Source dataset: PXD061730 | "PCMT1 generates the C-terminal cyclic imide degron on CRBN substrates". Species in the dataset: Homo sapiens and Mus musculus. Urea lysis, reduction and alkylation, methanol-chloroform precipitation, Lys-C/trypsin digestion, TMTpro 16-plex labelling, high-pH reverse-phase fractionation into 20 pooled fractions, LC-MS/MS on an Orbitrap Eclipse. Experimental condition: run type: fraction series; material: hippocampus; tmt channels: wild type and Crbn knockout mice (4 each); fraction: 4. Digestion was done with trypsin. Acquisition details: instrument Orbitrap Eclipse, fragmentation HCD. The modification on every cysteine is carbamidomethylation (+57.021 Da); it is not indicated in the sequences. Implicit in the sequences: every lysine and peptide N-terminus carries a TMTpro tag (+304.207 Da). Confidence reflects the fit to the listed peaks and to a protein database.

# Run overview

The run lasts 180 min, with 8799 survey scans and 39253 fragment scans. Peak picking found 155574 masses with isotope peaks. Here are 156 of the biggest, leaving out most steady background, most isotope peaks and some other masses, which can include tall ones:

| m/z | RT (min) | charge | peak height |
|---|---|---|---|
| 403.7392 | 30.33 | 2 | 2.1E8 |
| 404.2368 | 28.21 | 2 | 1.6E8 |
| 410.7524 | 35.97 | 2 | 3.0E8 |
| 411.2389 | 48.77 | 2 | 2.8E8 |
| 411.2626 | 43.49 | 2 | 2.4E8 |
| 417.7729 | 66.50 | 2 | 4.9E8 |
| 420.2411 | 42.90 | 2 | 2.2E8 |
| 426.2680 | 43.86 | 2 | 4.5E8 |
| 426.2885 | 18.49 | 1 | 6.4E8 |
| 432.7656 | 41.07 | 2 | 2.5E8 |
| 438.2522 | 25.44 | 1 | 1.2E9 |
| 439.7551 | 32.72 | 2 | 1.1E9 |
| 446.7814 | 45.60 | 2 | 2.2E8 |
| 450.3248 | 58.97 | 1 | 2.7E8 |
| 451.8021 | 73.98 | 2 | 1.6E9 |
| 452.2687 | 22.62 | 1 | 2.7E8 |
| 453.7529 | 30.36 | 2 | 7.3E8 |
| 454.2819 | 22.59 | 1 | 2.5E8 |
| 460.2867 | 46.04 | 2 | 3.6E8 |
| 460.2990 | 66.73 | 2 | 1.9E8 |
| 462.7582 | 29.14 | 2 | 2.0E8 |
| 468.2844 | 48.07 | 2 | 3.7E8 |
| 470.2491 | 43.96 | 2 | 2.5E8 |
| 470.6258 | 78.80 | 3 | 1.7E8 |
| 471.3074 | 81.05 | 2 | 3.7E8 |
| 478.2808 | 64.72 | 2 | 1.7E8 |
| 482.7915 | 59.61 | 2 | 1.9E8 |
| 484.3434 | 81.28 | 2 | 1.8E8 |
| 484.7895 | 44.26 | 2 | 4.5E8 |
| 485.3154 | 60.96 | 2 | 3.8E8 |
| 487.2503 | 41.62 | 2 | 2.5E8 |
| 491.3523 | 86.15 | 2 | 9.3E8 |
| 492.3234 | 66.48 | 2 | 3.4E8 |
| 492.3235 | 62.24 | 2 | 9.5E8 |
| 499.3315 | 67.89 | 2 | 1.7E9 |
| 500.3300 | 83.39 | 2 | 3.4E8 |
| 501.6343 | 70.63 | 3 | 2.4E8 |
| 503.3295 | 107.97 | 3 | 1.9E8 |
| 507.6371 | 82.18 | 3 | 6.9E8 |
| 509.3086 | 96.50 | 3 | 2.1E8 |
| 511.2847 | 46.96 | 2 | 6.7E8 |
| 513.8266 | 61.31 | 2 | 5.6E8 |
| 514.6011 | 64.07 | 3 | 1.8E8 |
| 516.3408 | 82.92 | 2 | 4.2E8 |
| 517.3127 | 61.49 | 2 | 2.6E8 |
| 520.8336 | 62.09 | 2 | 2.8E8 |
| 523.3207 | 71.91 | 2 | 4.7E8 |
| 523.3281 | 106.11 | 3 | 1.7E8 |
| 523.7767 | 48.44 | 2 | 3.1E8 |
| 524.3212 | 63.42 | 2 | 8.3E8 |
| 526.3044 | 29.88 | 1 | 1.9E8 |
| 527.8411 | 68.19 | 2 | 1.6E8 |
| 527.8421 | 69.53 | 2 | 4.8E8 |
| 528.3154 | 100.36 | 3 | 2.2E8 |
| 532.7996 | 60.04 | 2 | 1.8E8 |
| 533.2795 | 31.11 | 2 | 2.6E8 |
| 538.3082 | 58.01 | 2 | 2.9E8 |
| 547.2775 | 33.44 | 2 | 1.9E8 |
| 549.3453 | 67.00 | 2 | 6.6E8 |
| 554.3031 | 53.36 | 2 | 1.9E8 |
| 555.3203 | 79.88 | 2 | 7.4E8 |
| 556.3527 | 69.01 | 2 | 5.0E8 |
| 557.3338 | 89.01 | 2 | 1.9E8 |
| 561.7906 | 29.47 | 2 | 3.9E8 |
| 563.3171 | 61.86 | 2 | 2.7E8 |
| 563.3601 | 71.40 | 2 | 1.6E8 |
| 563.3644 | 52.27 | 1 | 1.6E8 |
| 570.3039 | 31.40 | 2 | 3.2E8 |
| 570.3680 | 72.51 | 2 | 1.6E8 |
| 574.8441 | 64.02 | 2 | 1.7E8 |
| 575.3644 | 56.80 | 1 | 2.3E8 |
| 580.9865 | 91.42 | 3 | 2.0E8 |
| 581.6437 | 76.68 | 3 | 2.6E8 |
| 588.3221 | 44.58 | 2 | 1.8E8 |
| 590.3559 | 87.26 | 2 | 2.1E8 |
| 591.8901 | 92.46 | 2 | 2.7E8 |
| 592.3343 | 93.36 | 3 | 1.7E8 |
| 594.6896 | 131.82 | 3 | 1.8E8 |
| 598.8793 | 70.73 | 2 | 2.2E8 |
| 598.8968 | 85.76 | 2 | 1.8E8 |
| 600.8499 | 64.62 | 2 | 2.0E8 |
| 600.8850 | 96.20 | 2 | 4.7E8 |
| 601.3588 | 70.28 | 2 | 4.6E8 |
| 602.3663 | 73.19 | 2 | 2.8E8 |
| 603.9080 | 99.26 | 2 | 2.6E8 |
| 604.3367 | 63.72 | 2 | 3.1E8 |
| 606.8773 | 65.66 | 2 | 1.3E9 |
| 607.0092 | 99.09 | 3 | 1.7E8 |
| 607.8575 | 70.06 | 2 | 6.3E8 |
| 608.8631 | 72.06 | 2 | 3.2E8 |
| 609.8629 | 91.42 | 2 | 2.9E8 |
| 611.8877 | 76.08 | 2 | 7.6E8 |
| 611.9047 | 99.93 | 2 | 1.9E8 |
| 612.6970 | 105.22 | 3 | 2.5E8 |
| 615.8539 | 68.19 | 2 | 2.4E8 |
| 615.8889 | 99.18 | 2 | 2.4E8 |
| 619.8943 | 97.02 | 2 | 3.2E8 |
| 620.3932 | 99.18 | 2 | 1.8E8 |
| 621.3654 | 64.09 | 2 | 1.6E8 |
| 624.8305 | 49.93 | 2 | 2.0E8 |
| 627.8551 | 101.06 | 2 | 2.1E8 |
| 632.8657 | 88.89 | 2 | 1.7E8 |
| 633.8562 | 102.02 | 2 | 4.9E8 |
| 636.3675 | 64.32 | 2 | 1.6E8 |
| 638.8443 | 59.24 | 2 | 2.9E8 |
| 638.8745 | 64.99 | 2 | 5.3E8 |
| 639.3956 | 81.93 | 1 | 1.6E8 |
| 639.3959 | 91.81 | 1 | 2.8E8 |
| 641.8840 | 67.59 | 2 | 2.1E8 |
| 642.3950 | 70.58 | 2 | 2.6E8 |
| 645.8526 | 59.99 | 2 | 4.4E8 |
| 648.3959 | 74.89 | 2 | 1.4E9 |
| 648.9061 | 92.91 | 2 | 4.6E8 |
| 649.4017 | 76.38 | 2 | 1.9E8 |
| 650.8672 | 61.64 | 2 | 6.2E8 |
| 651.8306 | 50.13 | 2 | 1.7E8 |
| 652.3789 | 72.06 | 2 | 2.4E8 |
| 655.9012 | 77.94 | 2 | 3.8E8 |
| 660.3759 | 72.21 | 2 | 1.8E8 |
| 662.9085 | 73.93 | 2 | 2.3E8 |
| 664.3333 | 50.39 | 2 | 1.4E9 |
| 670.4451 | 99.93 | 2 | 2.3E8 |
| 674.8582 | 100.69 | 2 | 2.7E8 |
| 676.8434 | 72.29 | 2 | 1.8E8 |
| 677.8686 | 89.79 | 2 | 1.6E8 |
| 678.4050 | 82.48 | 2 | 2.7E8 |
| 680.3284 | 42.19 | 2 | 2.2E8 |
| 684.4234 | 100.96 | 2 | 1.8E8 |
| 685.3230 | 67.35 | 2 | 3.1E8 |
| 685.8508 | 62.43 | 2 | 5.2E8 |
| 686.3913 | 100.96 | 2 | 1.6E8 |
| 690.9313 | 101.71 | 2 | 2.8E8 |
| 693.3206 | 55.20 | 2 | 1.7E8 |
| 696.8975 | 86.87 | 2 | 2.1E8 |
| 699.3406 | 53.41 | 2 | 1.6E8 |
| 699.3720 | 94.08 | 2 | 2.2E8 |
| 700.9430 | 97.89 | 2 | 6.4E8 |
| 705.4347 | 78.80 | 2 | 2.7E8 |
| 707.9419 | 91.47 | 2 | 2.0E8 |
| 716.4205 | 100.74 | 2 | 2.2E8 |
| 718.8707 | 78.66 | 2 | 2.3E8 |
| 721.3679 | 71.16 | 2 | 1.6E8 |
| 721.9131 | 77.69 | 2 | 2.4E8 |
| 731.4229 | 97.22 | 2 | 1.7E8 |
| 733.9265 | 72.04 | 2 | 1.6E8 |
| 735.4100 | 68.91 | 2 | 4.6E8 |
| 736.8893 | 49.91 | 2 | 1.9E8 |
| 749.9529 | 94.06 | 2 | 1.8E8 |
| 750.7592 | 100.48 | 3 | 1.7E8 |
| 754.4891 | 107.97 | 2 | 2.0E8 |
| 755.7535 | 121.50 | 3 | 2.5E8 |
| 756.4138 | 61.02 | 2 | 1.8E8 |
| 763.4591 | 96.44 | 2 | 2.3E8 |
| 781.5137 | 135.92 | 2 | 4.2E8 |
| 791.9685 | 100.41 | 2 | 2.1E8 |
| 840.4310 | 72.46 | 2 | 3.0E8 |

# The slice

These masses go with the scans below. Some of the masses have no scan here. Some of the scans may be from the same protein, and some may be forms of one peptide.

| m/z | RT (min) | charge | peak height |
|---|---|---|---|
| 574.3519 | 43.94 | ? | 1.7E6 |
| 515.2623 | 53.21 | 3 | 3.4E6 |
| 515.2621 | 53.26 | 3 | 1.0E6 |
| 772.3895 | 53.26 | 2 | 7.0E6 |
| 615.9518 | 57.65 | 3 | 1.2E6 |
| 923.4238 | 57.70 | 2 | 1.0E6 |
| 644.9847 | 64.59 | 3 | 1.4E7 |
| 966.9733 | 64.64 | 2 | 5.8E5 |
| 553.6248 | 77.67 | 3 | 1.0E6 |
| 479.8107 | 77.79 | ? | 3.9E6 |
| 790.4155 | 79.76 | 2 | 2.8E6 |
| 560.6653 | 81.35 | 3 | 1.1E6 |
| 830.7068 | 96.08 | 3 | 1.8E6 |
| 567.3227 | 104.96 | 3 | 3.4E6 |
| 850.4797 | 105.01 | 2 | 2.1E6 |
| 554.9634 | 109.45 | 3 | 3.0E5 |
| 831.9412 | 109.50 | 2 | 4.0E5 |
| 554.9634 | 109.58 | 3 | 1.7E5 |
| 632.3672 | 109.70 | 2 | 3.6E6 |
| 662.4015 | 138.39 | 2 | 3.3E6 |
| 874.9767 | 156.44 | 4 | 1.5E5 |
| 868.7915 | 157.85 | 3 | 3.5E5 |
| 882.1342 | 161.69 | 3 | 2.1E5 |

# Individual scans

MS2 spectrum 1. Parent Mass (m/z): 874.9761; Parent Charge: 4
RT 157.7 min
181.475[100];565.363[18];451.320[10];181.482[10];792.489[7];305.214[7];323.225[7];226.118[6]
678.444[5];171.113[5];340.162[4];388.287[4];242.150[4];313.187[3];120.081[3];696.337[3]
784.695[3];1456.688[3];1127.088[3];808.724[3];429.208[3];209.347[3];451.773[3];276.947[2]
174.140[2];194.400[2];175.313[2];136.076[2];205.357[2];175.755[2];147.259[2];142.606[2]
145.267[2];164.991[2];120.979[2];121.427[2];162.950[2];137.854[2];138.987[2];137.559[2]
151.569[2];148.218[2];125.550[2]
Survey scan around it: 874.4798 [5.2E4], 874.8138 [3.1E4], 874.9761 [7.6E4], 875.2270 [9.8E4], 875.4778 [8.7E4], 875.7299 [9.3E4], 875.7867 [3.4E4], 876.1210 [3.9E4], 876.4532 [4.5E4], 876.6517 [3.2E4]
Fragment matches: none made
Sequence: not identified

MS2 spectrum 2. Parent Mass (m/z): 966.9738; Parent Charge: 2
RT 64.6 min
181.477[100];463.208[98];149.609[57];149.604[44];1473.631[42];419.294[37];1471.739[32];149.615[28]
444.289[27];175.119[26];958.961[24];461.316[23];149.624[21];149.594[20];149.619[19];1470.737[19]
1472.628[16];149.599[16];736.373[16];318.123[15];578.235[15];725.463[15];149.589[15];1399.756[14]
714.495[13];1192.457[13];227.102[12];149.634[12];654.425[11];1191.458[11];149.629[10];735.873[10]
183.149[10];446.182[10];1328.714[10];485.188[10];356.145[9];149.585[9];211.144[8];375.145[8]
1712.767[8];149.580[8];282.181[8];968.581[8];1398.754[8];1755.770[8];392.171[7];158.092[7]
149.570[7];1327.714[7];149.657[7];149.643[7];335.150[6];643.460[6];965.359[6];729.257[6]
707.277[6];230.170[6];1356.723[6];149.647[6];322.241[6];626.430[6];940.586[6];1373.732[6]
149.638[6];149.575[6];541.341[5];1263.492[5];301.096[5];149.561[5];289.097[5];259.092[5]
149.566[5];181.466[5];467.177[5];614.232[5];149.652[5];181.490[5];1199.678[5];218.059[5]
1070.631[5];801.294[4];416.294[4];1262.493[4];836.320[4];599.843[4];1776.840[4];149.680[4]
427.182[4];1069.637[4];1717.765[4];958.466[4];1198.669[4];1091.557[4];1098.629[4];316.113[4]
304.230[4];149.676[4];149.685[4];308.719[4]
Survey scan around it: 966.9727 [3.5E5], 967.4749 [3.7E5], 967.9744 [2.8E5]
Fragment matches: 175.119 y1, 335.150 y2, 392.171 y3, 463.208 y4, 578.235 y5, 707.277 y6, 836.320 y7, 965.359 y8, 1191.458 y10, 1262.493 y11, 1472.628 y13, 461.316 b1, 968.581 b6, 1470.737 b10, 735.873 b10(2+), 158.092 y1-NH3, 318.123 y2-NH3, 375.145 y3-NH3, 446.182 y4-NH3, 541.341 b2-NH3, 654.425 b3-NH3, 725.463 b4-NH3, 643.460 a3, 940.586 a6, 958.466 p-NH3(2+), 282.181 int PLA, 289.097 int AGC, 316.113 int EDA, 356.145 int PEE, 427.182 int APEE, 485.188 int PEEE, 614.232 int PEEEE, 729.257 int PEEEED, 736.373 b10(2+) iso1, 1192.457 y10 iso1, 1263.492 y11 iso1, 1471.739 b10 iso1
Sequence: RPLAPEEEEDAGCR 0.99

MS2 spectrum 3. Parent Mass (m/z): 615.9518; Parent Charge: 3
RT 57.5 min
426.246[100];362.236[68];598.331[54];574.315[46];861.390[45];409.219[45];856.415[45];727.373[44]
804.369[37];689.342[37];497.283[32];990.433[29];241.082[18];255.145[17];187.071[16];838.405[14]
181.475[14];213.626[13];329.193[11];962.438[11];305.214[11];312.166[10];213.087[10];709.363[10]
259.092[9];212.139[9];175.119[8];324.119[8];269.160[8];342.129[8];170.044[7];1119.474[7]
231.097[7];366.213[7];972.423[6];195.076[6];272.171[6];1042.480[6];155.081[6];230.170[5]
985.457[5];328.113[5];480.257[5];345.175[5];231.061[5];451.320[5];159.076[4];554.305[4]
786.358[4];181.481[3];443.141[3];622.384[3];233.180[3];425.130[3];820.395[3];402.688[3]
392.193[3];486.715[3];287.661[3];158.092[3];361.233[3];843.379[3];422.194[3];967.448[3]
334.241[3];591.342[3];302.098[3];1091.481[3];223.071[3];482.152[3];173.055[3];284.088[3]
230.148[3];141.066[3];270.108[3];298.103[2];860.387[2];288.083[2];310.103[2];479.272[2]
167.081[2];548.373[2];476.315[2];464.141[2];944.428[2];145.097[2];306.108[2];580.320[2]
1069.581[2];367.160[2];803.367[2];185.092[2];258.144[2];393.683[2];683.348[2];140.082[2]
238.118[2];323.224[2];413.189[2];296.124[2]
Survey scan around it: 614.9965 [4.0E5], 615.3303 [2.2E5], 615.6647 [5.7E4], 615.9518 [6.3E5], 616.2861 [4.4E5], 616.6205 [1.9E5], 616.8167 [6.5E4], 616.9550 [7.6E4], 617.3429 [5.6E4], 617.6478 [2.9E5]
Fragment matches: 175.119 y1, 272.171 y2, 329.193 y3, 426.246 y4, 213.626 y4(2+), 497.283 y5, 598.331 y6, 727.373 y7, 856.415 y8, 985.457 y9, 1042.480 y10, 362.236 b1, 574.315 b3, 689.342 b4, 804.369 b5, 861.390 b6, 990.433 b7, 1119.474 b8, 158.092 y1-NH3, 255.145 y2-NH3, 312.166 y3-NH3, 409.219 y4-NH3, 480.257 y5-NH3, 580.320 y6-H2O, 709.363 y7-H2O, 838.405 y8-H2O, 967.448 y9-H2O, 786.358 b5-H2O, 843.379 b6-H2O, 972.423 b7-H2O, 334.241 a1, 962.438 a7, 1091.481 a8, 155.081 int PG, 159.076 int GE-CO, 173.055 int DG, 185.092 int PD-CO, 187.071 int GE, 213.087 int PD, 231.061 int DD, 231.097 int ET, 241.082 int EE-H2O, 259.092 int EE, 284.088 int DGE-H2O, 288.083 int DDG, 302.098 int DGE, 328.113 int PDD, 443.141 int PDDD, 305.214 tag ion
Sequence: GPDDDGEEETAPGPR 0.99

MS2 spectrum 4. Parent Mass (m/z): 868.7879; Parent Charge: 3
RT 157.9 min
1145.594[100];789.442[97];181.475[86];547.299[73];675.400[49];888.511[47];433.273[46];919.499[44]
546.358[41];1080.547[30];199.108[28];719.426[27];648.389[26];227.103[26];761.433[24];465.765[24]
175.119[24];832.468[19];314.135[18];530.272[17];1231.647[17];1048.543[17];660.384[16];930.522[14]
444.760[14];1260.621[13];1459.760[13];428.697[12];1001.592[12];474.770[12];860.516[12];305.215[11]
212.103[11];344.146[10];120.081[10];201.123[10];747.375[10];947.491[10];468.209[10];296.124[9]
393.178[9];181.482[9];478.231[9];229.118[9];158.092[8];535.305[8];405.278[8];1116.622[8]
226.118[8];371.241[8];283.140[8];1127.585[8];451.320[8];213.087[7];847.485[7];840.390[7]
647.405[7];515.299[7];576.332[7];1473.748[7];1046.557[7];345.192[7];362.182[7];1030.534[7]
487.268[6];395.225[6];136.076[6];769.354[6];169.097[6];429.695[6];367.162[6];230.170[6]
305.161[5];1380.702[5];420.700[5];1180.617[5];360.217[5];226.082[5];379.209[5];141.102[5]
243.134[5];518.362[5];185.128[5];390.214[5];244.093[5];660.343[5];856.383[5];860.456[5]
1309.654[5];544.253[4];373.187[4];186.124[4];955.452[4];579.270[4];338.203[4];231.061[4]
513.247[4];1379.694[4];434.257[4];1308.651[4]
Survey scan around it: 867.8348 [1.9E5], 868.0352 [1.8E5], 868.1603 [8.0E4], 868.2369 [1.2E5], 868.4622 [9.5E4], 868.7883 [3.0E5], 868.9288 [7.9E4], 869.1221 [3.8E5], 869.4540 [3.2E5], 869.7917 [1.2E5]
Fragment matches: 175.119 y1, 379.209 y3, 547.299 y5, 660.384 y6, 761.433 y7, 832.468 y8, 919.499 y9, 1048.543 y10, 1145.594 y11, 1260.621 y12, 433.273 b1, 546.358 b2, 675.400 b3, 789.442 b4, 888.511 b5, 1001.592 b6, 1116.622 b7, 1231.647 b8, 1459.760 b10, 158.092 y1-NH3, 305.161 y2-NH3, 362.182 y3-NH3, 530.272 y5-NH3, 1030.534 y10-H2O, 1127.585 y11-H2O, 405.278 a1, 518.362 a2, 647.405 a3, 860.516 a5, 141.102 int PA-CO, 169.097 int PA, 199.108 int PE-CO, 201.123 int LD-CO, 213.087 int DP, 226.082 int EN-H2O, 226.118 int PAG, 227.103 int PE, 229.118 int LD, 231.061 int DD, 243.134 int LE, 244.093 int EN, 296.124 int PES-H2O, 314.135 int PES, 344.146 int LDD, 373.187 int PAGF, 120.081 Imm-F, 305.215 tag ion
Sequence: QLENVLDDLDPESATLPAGFR 0.99

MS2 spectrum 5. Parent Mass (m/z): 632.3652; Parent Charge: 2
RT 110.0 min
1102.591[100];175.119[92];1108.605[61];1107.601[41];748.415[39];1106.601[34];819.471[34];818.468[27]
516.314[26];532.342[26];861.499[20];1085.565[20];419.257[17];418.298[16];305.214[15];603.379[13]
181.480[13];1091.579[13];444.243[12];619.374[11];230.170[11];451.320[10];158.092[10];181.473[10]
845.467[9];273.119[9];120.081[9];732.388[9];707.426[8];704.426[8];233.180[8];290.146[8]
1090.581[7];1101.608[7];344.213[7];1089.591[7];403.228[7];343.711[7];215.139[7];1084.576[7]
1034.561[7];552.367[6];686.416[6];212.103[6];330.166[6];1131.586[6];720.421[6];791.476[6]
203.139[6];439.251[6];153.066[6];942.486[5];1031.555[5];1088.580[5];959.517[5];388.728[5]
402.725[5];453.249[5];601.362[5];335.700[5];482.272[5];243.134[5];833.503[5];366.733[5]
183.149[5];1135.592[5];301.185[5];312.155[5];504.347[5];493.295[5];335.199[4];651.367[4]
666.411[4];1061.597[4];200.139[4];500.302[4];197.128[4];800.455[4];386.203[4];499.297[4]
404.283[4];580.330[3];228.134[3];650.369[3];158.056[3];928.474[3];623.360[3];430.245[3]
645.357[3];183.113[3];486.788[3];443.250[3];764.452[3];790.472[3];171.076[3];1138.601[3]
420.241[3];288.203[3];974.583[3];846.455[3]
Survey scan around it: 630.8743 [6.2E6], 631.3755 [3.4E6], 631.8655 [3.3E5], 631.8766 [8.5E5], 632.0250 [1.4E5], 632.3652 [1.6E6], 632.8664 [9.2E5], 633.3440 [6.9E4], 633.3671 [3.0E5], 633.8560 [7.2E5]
Fragment matches: 175.119 y1, 290.146 y2, 403.228 y3, 516.314 y4, 645.357 y5, 732.388 y6, 845.467 y7, 419.257 b1, 532.342 b2, 619.374 b3, 748.415 b4, 861.499 b5, 974.583 b6, 158.092 y1-NH3, 273.119 y2-NH3, 386.203 y3-NH3, 601.362 b3-H2O, 504.347 a2, 720.421 a4, 833.503 a5, 623.360 p-H2O(2+), 312.155 int LSE-H2O, 330.166 int LSE, 443.250 int LSEL, 305.214 tag ion
Sequence: NLSELIDR 0.99

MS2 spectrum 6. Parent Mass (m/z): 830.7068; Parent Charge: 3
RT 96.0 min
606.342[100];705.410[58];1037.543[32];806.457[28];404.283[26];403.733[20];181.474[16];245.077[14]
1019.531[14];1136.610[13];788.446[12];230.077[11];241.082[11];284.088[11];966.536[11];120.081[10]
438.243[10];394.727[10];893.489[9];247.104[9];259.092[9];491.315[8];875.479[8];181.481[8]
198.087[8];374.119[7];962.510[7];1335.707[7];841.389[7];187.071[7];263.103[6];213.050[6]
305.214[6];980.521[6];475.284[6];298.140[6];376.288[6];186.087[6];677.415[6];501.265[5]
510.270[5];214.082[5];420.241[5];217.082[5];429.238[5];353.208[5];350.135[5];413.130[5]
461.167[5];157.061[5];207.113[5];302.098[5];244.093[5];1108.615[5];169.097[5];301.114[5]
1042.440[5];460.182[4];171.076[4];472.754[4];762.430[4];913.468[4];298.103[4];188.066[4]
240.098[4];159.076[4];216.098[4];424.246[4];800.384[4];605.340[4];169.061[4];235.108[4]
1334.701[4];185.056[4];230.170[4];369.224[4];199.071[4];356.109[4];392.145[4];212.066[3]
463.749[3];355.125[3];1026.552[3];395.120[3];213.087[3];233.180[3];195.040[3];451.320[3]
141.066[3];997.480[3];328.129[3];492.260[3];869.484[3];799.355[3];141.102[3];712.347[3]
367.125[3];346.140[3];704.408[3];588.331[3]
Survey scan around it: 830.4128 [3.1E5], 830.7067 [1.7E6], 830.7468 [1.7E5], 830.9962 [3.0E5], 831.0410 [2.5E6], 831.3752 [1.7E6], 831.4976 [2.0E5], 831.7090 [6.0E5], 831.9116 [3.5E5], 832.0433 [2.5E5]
Fragment matches: 247.104 y2, 404.283 b1, 491.315 b2, 606.342 b3, 705.410 b4, 806.457 b5, 893.489 b6, 980.521 b7, 1037.543 b8, 1136.610 b9, 230.077 y2-NH3, 301.114 y3-NH3, 588.331 b3-H2O, 788.446 b5-H2O, 875.479 b6-H2O, 962.510 b7-H2O, 1019.531 b8-H2O, 376.288 a1, 677.415 a4, 1108.615 a9, 159.076 int EG-CO, 169.061 int EG-H2O, 186.087 int AN, 187.071 int EG, 198.087 int QS-H2O, 207.113 int SF-CO, 216.098 int QS, 217.082 int DE-CO, 235.108 int SF, 241.082 int EE-H2O, 244.093 int GDA, 245.077 int DE, 259.092 int EE, 263.103 int FD, 284.088 int EGD-H2O, 302.098 int EGD, 350.135 int SFD, 356.109 int DEE-H2O, 374.119 int DEE, 392.145 int FDE, 120.081 Imm-F, 305.214 tag ion
Sequence: VSDVTSSGVQSFDEEEGDANN 0.99

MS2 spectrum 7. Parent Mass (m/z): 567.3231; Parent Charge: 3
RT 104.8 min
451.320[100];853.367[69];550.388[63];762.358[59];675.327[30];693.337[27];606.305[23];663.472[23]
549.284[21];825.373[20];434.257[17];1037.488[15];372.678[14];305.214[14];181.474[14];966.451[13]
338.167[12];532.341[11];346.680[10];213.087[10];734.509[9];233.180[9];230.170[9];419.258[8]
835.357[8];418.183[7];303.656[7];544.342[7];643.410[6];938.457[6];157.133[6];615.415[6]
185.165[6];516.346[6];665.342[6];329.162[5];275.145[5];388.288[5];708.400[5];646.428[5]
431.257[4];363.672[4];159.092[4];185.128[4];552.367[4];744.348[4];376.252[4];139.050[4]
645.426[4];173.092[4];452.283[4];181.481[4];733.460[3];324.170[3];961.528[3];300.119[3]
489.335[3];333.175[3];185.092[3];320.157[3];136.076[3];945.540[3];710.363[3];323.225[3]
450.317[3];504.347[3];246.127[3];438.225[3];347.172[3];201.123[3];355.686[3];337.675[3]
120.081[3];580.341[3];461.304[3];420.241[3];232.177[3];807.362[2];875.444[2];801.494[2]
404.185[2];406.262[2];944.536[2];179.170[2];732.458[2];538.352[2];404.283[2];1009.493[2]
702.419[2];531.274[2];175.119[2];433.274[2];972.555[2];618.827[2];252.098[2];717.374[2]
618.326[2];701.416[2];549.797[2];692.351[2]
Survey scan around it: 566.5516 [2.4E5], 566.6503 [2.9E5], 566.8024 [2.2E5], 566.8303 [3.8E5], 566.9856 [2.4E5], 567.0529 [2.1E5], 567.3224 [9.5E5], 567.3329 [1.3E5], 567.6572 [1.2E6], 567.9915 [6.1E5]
Fragment matches: 451.320 y1, 550.388 y2, 663.472 y3, 734.509 y4, 434.257 b1, 549.284 b2, 606.305 b3, 693.337 b4, 853.367 b5, 966.451 b6, 1037.488 b7, 531.274 b2-H2O, 675.327 b4-H2O, 835.357 b5-H2O, 406.262 a1, 665.342 a4, 825.373 a5, 938.457 a6, 1009.493 a7, 157.133 int LA-CO, 185.128 int LA, 305.214 tag ion
Sequence: EDGSCLALVK 0.99

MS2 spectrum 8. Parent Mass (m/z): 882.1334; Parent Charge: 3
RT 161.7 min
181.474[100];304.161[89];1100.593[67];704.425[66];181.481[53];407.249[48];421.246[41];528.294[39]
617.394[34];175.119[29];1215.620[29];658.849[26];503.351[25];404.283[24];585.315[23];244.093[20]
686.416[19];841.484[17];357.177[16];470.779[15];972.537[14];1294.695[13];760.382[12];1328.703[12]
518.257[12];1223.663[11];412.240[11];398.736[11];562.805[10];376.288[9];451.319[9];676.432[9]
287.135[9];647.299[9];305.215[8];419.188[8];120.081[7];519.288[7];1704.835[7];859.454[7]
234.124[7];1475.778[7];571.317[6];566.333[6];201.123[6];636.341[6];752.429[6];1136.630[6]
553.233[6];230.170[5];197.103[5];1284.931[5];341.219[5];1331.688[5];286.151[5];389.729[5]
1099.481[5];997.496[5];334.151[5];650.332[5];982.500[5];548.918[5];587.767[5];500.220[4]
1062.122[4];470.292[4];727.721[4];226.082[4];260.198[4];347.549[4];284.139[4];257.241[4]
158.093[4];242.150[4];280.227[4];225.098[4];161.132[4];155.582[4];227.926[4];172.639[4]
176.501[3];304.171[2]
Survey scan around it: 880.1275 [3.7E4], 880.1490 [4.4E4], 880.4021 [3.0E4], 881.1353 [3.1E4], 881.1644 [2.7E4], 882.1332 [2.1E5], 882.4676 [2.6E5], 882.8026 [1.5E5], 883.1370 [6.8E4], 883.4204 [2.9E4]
Fragment matches: 175.119 y1, 304.161 y2, 419.188 y3, 518.257 y4, 647.299 y5, 760.382 y6, 859.454 y7, 972.537 y8, 1100.593 y10, 1215.620 y11, 1328.703 y12, 1475.778 y13, 1704.835 y15, 404.283 b1, 503.351 b2, 617.394 b3, 704.425 b4, 841.484 b5, 421.246 b5(2+), 470.779 b6(2+), 528.294 b7(2+), 585.315 b8(2+), 658.849 b9(2+), 158.093 y1-NH3, 286.151 y2-H2O, 287.135 y2-NH3, 686.416 b4-H2O, 412.240 b5-H2O(2+), 519.288 b7-H2O(2+), 650.332 b9-NH3(2+), 376.288 a1, 676.432 a4, 197.103 int SH-CO, 225.098 int SH, 242.150 int GAL, 244.093 int DGA, 341.219 int GALV, 357.177 int LDGA, 120.081 Imm-F, 305.215 tag ion
Sequence: VVNSHVDNFLDGALVLEVDER 0.99

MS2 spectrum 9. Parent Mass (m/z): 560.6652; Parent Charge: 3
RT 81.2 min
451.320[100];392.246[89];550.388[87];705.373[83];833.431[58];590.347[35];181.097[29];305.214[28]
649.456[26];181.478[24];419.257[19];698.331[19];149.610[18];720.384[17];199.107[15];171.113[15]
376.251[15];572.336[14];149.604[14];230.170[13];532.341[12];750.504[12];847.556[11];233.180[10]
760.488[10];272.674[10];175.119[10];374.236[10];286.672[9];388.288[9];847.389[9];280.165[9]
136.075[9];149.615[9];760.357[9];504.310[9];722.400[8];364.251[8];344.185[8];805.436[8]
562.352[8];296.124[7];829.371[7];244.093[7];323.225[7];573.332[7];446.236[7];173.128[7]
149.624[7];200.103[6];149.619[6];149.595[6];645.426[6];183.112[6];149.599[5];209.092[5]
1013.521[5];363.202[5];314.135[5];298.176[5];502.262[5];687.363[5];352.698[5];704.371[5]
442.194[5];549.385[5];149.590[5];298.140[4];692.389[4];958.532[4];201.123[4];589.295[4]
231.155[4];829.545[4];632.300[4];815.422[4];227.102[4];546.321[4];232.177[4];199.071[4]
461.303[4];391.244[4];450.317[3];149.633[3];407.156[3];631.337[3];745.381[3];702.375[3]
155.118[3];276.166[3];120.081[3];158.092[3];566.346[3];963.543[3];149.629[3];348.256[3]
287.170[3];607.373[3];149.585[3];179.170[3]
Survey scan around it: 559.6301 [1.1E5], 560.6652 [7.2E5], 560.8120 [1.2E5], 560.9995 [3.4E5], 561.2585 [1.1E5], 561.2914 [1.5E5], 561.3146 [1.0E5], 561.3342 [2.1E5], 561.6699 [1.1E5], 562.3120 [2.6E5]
Fragment matches: 451.320 y1, 550.388 y2, 649.456 y3, 750.504 y4, 847.556 y5, 392.246 b1, 590.347 b3, 705.373 b4, 833.431 b5, 829.545 y5-H2O, 572.336 b3-H2O, 687.363 b4-H2O, 815.422 b5-H2O, 1013.521 b7-H2O, 364.251 a1, 461.303 a2, 562.352 a3, 805.436 a5, 171.113 int PT-CO, 173.128 int TV-CO, 181.097 int PT-H2O, 183.112 int TV-H2O, 199.107 int PT, 201.123 int TV, 244.093 int DQ, 280.165 int PTV-H2O, 296.124 int PTD-H2O, 298.176 int PTV, 314.135 int PTD, 442.194 int PTDQ, 305.214 tag ion
Sequence: SPTDQPTVVK 0.99

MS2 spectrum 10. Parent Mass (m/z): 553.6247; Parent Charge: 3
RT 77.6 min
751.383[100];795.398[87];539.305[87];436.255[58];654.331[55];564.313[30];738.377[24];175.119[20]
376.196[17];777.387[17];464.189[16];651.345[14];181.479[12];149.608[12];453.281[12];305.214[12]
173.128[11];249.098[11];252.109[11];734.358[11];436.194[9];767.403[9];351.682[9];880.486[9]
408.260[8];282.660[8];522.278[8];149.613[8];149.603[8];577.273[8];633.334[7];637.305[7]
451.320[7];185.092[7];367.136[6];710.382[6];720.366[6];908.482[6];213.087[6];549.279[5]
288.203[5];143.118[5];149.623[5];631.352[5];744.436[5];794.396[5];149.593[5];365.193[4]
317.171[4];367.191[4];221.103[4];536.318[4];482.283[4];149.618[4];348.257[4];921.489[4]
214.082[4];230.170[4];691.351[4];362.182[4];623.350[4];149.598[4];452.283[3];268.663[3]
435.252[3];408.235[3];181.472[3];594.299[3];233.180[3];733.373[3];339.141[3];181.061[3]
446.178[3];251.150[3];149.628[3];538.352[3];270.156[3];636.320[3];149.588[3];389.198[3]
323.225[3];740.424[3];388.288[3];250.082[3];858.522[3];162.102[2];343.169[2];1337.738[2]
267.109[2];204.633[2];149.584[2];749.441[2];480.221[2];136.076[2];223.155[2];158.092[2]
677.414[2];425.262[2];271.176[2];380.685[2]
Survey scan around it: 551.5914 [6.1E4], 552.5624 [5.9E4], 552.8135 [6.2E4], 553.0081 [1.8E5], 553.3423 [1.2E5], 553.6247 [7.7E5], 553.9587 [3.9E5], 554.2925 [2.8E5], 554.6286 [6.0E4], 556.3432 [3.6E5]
Fragment matches: 175.119 y1, 288.203 y2, 425.262 y3, 482.283 y4, 539.305 y5, 270.156 y5(2+), 654.331 y6, 751.383 y7, 376.196 y7(2+), 921.489 y9, 436.255 b1, 564.313 b2, 651.345 b3, 738.377 b4, 795.398 b5, 908.482 b6, 158.092 y1-NH3, 271.176 y2-NH3, 408.235 y3-NH3, 522.278 y5-NH3, 636.320 y6-H2O, 637.305 y6-NH3, 733.373 y7-H2O, 734.358 y7-NH3, 367.191 y7-H2O(2+), 633.334 b3-H2O, 720.366 b4-H2O, 777.387 b5-H2O, 408.260 a1, 536.318 a2, 623.350 a3, 710.382 a4, 767.403 a5, 880.486 a6, 185.092 int PD-CO, 213.087 int PD, 223.155 int HI-CO, 251.150 int HI, 252.109 int GGH, 365.193 int GGHI, 367.136 int DGGH, 464.189 int PDGGH, 577.273 int PDGGHI, 305.214 tag ion
Sequence: MQSSGIPDGGHIR 0.99

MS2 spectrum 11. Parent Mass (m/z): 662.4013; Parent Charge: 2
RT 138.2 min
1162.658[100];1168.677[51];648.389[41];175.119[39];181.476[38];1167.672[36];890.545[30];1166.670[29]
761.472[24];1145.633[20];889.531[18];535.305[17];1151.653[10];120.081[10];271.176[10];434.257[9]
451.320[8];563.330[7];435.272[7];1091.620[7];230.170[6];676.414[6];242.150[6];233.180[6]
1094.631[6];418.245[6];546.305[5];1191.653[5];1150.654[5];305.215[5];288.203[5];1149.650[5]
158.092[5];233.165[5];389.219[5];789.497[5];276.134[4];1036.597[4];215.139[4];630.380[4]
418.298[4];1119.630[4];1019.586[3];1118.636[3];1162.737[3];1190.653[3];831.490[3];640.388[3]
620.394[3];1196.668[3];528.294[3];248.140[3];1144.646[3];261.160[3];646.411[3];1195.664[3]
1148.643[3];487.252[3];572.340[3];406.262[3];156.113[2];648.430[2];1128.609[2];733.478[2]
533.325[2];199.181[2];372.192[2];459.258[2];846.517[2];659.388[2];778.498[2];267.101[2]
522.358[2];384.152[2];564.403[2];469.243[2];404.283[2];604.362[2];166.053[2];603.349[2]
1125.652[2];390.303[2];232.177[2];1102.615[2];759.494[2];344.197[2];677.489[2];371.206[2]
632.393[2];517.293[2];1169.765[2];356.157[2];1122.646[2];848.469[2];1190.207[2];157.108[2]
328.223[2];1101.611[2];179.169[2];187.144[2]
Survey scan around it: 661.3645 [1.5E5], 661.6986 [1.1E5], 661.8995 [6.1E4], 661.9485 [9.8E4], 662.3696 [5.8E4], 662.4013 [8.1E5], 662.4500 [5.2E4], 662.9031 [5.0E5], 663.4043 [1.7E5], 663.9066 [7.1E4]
Fragment matches: 175.119 y1, 288.203 y2, 435.272 y3, 563.330 y4, 676.414 y5, 789.497 y6, 890.545 y7, 434.257 b1, 535.305 b2, 648.389 b3, 761.472 b4, 889.531 b5, 1036.597 b6, 157.108 y1-H2O, 158.092 y1-NH3, 271.176 y2-NH3, 418.245 y3-NH3, 546.305 y4-NH3, 659.388 y5-NH3, 517.293 b2-H2O, 630.380 b3-H2O, 406.262 a1, 620.394 a3, 733.478 a4, 328.223 int TLI, 389.219 int IQF, 120.081 Imm-F, 305.215 tag ion
Sequence: ETLIQFLR 0.99

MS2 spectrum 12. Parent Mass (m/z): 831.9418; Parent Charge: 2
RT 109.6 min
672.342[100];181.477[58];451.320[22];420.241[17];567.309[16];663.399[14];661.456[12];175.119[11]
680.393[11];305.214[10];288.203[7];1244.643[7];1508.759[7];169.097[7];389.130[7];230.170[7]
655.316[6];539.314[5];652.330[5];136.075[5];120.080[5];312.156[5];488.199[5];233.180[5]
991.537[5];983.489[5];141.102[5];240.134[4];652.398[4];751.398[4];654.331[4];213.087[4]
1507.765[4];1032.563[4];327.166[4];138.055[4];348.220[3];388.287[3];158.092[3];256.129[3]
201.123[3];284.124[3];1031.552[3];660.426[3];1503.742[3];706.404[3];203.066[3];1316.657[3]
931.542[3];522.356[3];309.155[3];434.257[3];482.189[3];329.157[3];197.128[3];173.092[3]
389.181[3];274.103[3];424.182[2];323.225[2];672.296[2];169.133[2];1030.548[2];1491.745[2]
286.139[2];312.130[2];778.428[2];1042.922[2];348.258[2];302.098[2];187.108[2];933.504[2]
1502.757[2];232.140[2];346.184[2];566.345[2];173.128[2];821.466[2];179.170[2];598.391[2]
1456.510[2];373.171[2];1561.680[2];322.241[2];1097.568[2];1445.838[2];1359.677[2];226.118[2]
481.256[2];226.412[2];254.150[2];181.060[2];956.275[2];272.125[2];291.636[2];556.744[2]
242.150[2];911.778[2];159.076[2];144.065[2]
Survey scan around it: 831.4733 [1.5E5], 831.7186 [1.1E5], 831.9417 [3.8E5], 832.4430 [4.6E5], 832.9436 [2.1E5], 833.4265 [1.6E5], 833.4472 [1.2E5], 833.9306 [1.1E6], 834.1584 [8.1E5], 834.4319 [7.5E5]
Fragment matches: 175.119 y1, 232.140 y2, 346.184 y3, 672.342 y7, 983.489 y10, 420.241 b1, 567.309 b2, 680.393 b3, 991.537 b6, 158.092 y1-NH3, 329.157 y3-NH3, 654.331 y7-H2O, 655.316 y7-NH3, 539.314 a2, 652.398 a3, 240.134 int PAA, 284.124 int DPA, 312.156 int PVD, 327.166 int PAAS, 120.080 Imm-F, 305.214 tag ion
Sequence: DFLPVDPAASNGR 0.99

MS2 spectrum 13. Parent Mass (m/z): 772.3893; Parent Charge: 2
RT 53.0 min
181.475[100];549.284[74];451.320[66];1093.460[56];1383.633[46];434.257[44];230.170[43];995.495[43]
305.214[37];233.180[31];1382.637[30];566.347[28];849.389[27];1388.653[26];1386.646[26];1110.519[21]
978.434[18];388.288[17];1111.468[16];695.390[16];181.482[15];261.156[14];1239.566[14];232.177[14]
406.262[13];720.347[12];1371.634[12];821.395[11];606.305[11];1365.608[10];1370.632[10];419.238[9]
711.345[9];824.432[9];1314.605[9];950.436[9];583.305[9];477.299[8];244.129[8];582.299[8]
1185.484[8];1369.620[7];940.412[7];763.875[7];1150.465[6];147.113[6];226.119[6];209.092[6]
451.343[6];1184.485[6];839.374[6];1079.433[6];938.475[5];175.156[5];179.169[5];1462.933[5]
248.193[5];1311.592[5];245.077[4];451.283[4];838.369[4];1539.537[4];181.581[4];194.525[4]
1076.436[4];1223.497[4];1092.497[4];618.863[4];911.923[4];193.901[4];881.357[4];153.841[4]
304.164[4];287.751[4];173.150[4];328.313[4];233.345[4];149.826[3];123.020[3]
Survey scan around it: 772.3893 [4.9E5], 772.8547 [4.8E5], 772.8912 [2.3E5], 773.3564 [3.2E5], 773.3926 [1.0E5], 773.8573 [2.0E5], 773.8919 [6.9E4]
Fragment matches: 451.320 y1, 566.347 y2, 695.390 y3, 824.432 y4, 938.475 y5, 995.495 y6, 1110.519 y7, 434.257 b1, 549.284 b2, 606.305 b3, 720.347 b4, 849.389 b5, 978.434 b6, 1093.460 b7, 1076.436 b7-NH3, 406.262 a1, 821.395 a5, 950.436 a6, 763.875 p-NH3(2+), 305.214 tag ion
Sequence: EDGNEEDK 0.99

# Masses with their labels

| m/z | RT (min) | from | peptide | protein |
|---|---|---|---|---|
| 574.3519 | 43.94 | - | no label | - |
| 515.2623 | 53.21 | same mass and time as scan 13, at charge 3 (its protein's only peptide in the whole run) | EDGNEEDK | Ybx1 (rests on one peptide) |
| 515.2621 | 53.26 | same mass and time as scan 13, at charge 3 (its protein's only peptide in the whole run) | EDGNEEDK | Ybx1 (rests on one peptide) |
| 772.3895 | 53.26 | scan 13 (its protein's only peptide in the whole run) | EDGNEEDK | Ybx1 (rests on one peptide) |
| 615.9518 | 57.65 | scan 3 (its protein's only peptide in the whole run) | GPDDDGEEETAPGPR | Ttyh3 (rests on one peptide) |
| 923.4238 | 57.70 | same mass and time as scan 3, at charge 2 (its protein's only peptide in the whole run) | GPDDDGEEETAPGPR | Ttyh3 (rests on one peptide) |
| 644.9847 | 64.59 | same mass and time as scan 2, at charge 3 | RPLAPEEEEDAGCR | Fam131b |
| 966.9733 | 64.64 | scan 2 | RPLAPEEEEDAGCR | Fam131b |
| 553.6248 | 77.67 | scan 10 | MQSSGIPDGGHIR | Ubr4 |
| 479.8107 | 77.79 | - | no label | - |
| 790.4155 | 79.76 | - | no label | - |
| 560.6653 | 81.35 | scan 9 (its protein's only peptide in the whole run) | SPTDQPTVVK | Hdac5 (rests on one peptide) |
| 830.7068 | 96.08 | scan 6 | VSDVTSSGVQSFDEEEGDANN | Fam131b |
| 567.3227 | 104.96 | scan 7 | EDGSCLALVK | Ubr4 |
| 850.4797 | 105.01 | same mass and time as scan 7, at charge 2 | EDGSCLALVK | Ubr4 |
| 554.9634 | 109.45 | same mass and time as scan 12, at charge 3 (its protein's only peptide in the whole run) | DFLPVDPAASNGR | Ptprf (rests on one peptide) |
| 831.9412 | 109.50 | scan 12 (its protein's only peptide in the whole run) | DFLPVDPAASNGR | Ptprf (rests on one peptide) |
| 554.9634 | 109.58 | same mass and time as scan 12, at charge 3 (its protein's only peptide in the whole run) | DFLPVDPAASNGR | Ptprf (rests on one peptide) |
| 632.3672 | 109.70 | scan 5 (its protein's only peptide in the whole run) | NLSELIDR | Vps53 (rests on one peptide) |
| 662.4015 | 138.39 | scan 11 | ETLIQFLR | Ubr4 |
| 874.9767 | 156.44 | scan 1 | no label | - |
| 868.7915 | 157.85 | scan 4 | QLENVLDDLDPESATLPAGFR | Tmod2 |
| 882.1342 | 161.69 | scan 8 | VVNSHVDNFLDGALVLEVDER | Slc8a1 |

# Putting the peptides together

- Scans 2 and 6: 2 peptides of Protein FAM131B (Fam131b, Q3TY60). These scans cover residues 278-291 and 312-332 of its 332 residues.
- Scans 7, 10 and 11: 3 peptides of E3 ubiquitin-protein ligase UBR4 (Ubr4, A2AN08). These scans cover residues 1719-1728, 2738-2750 and 3403-3410 of its 5180 residues.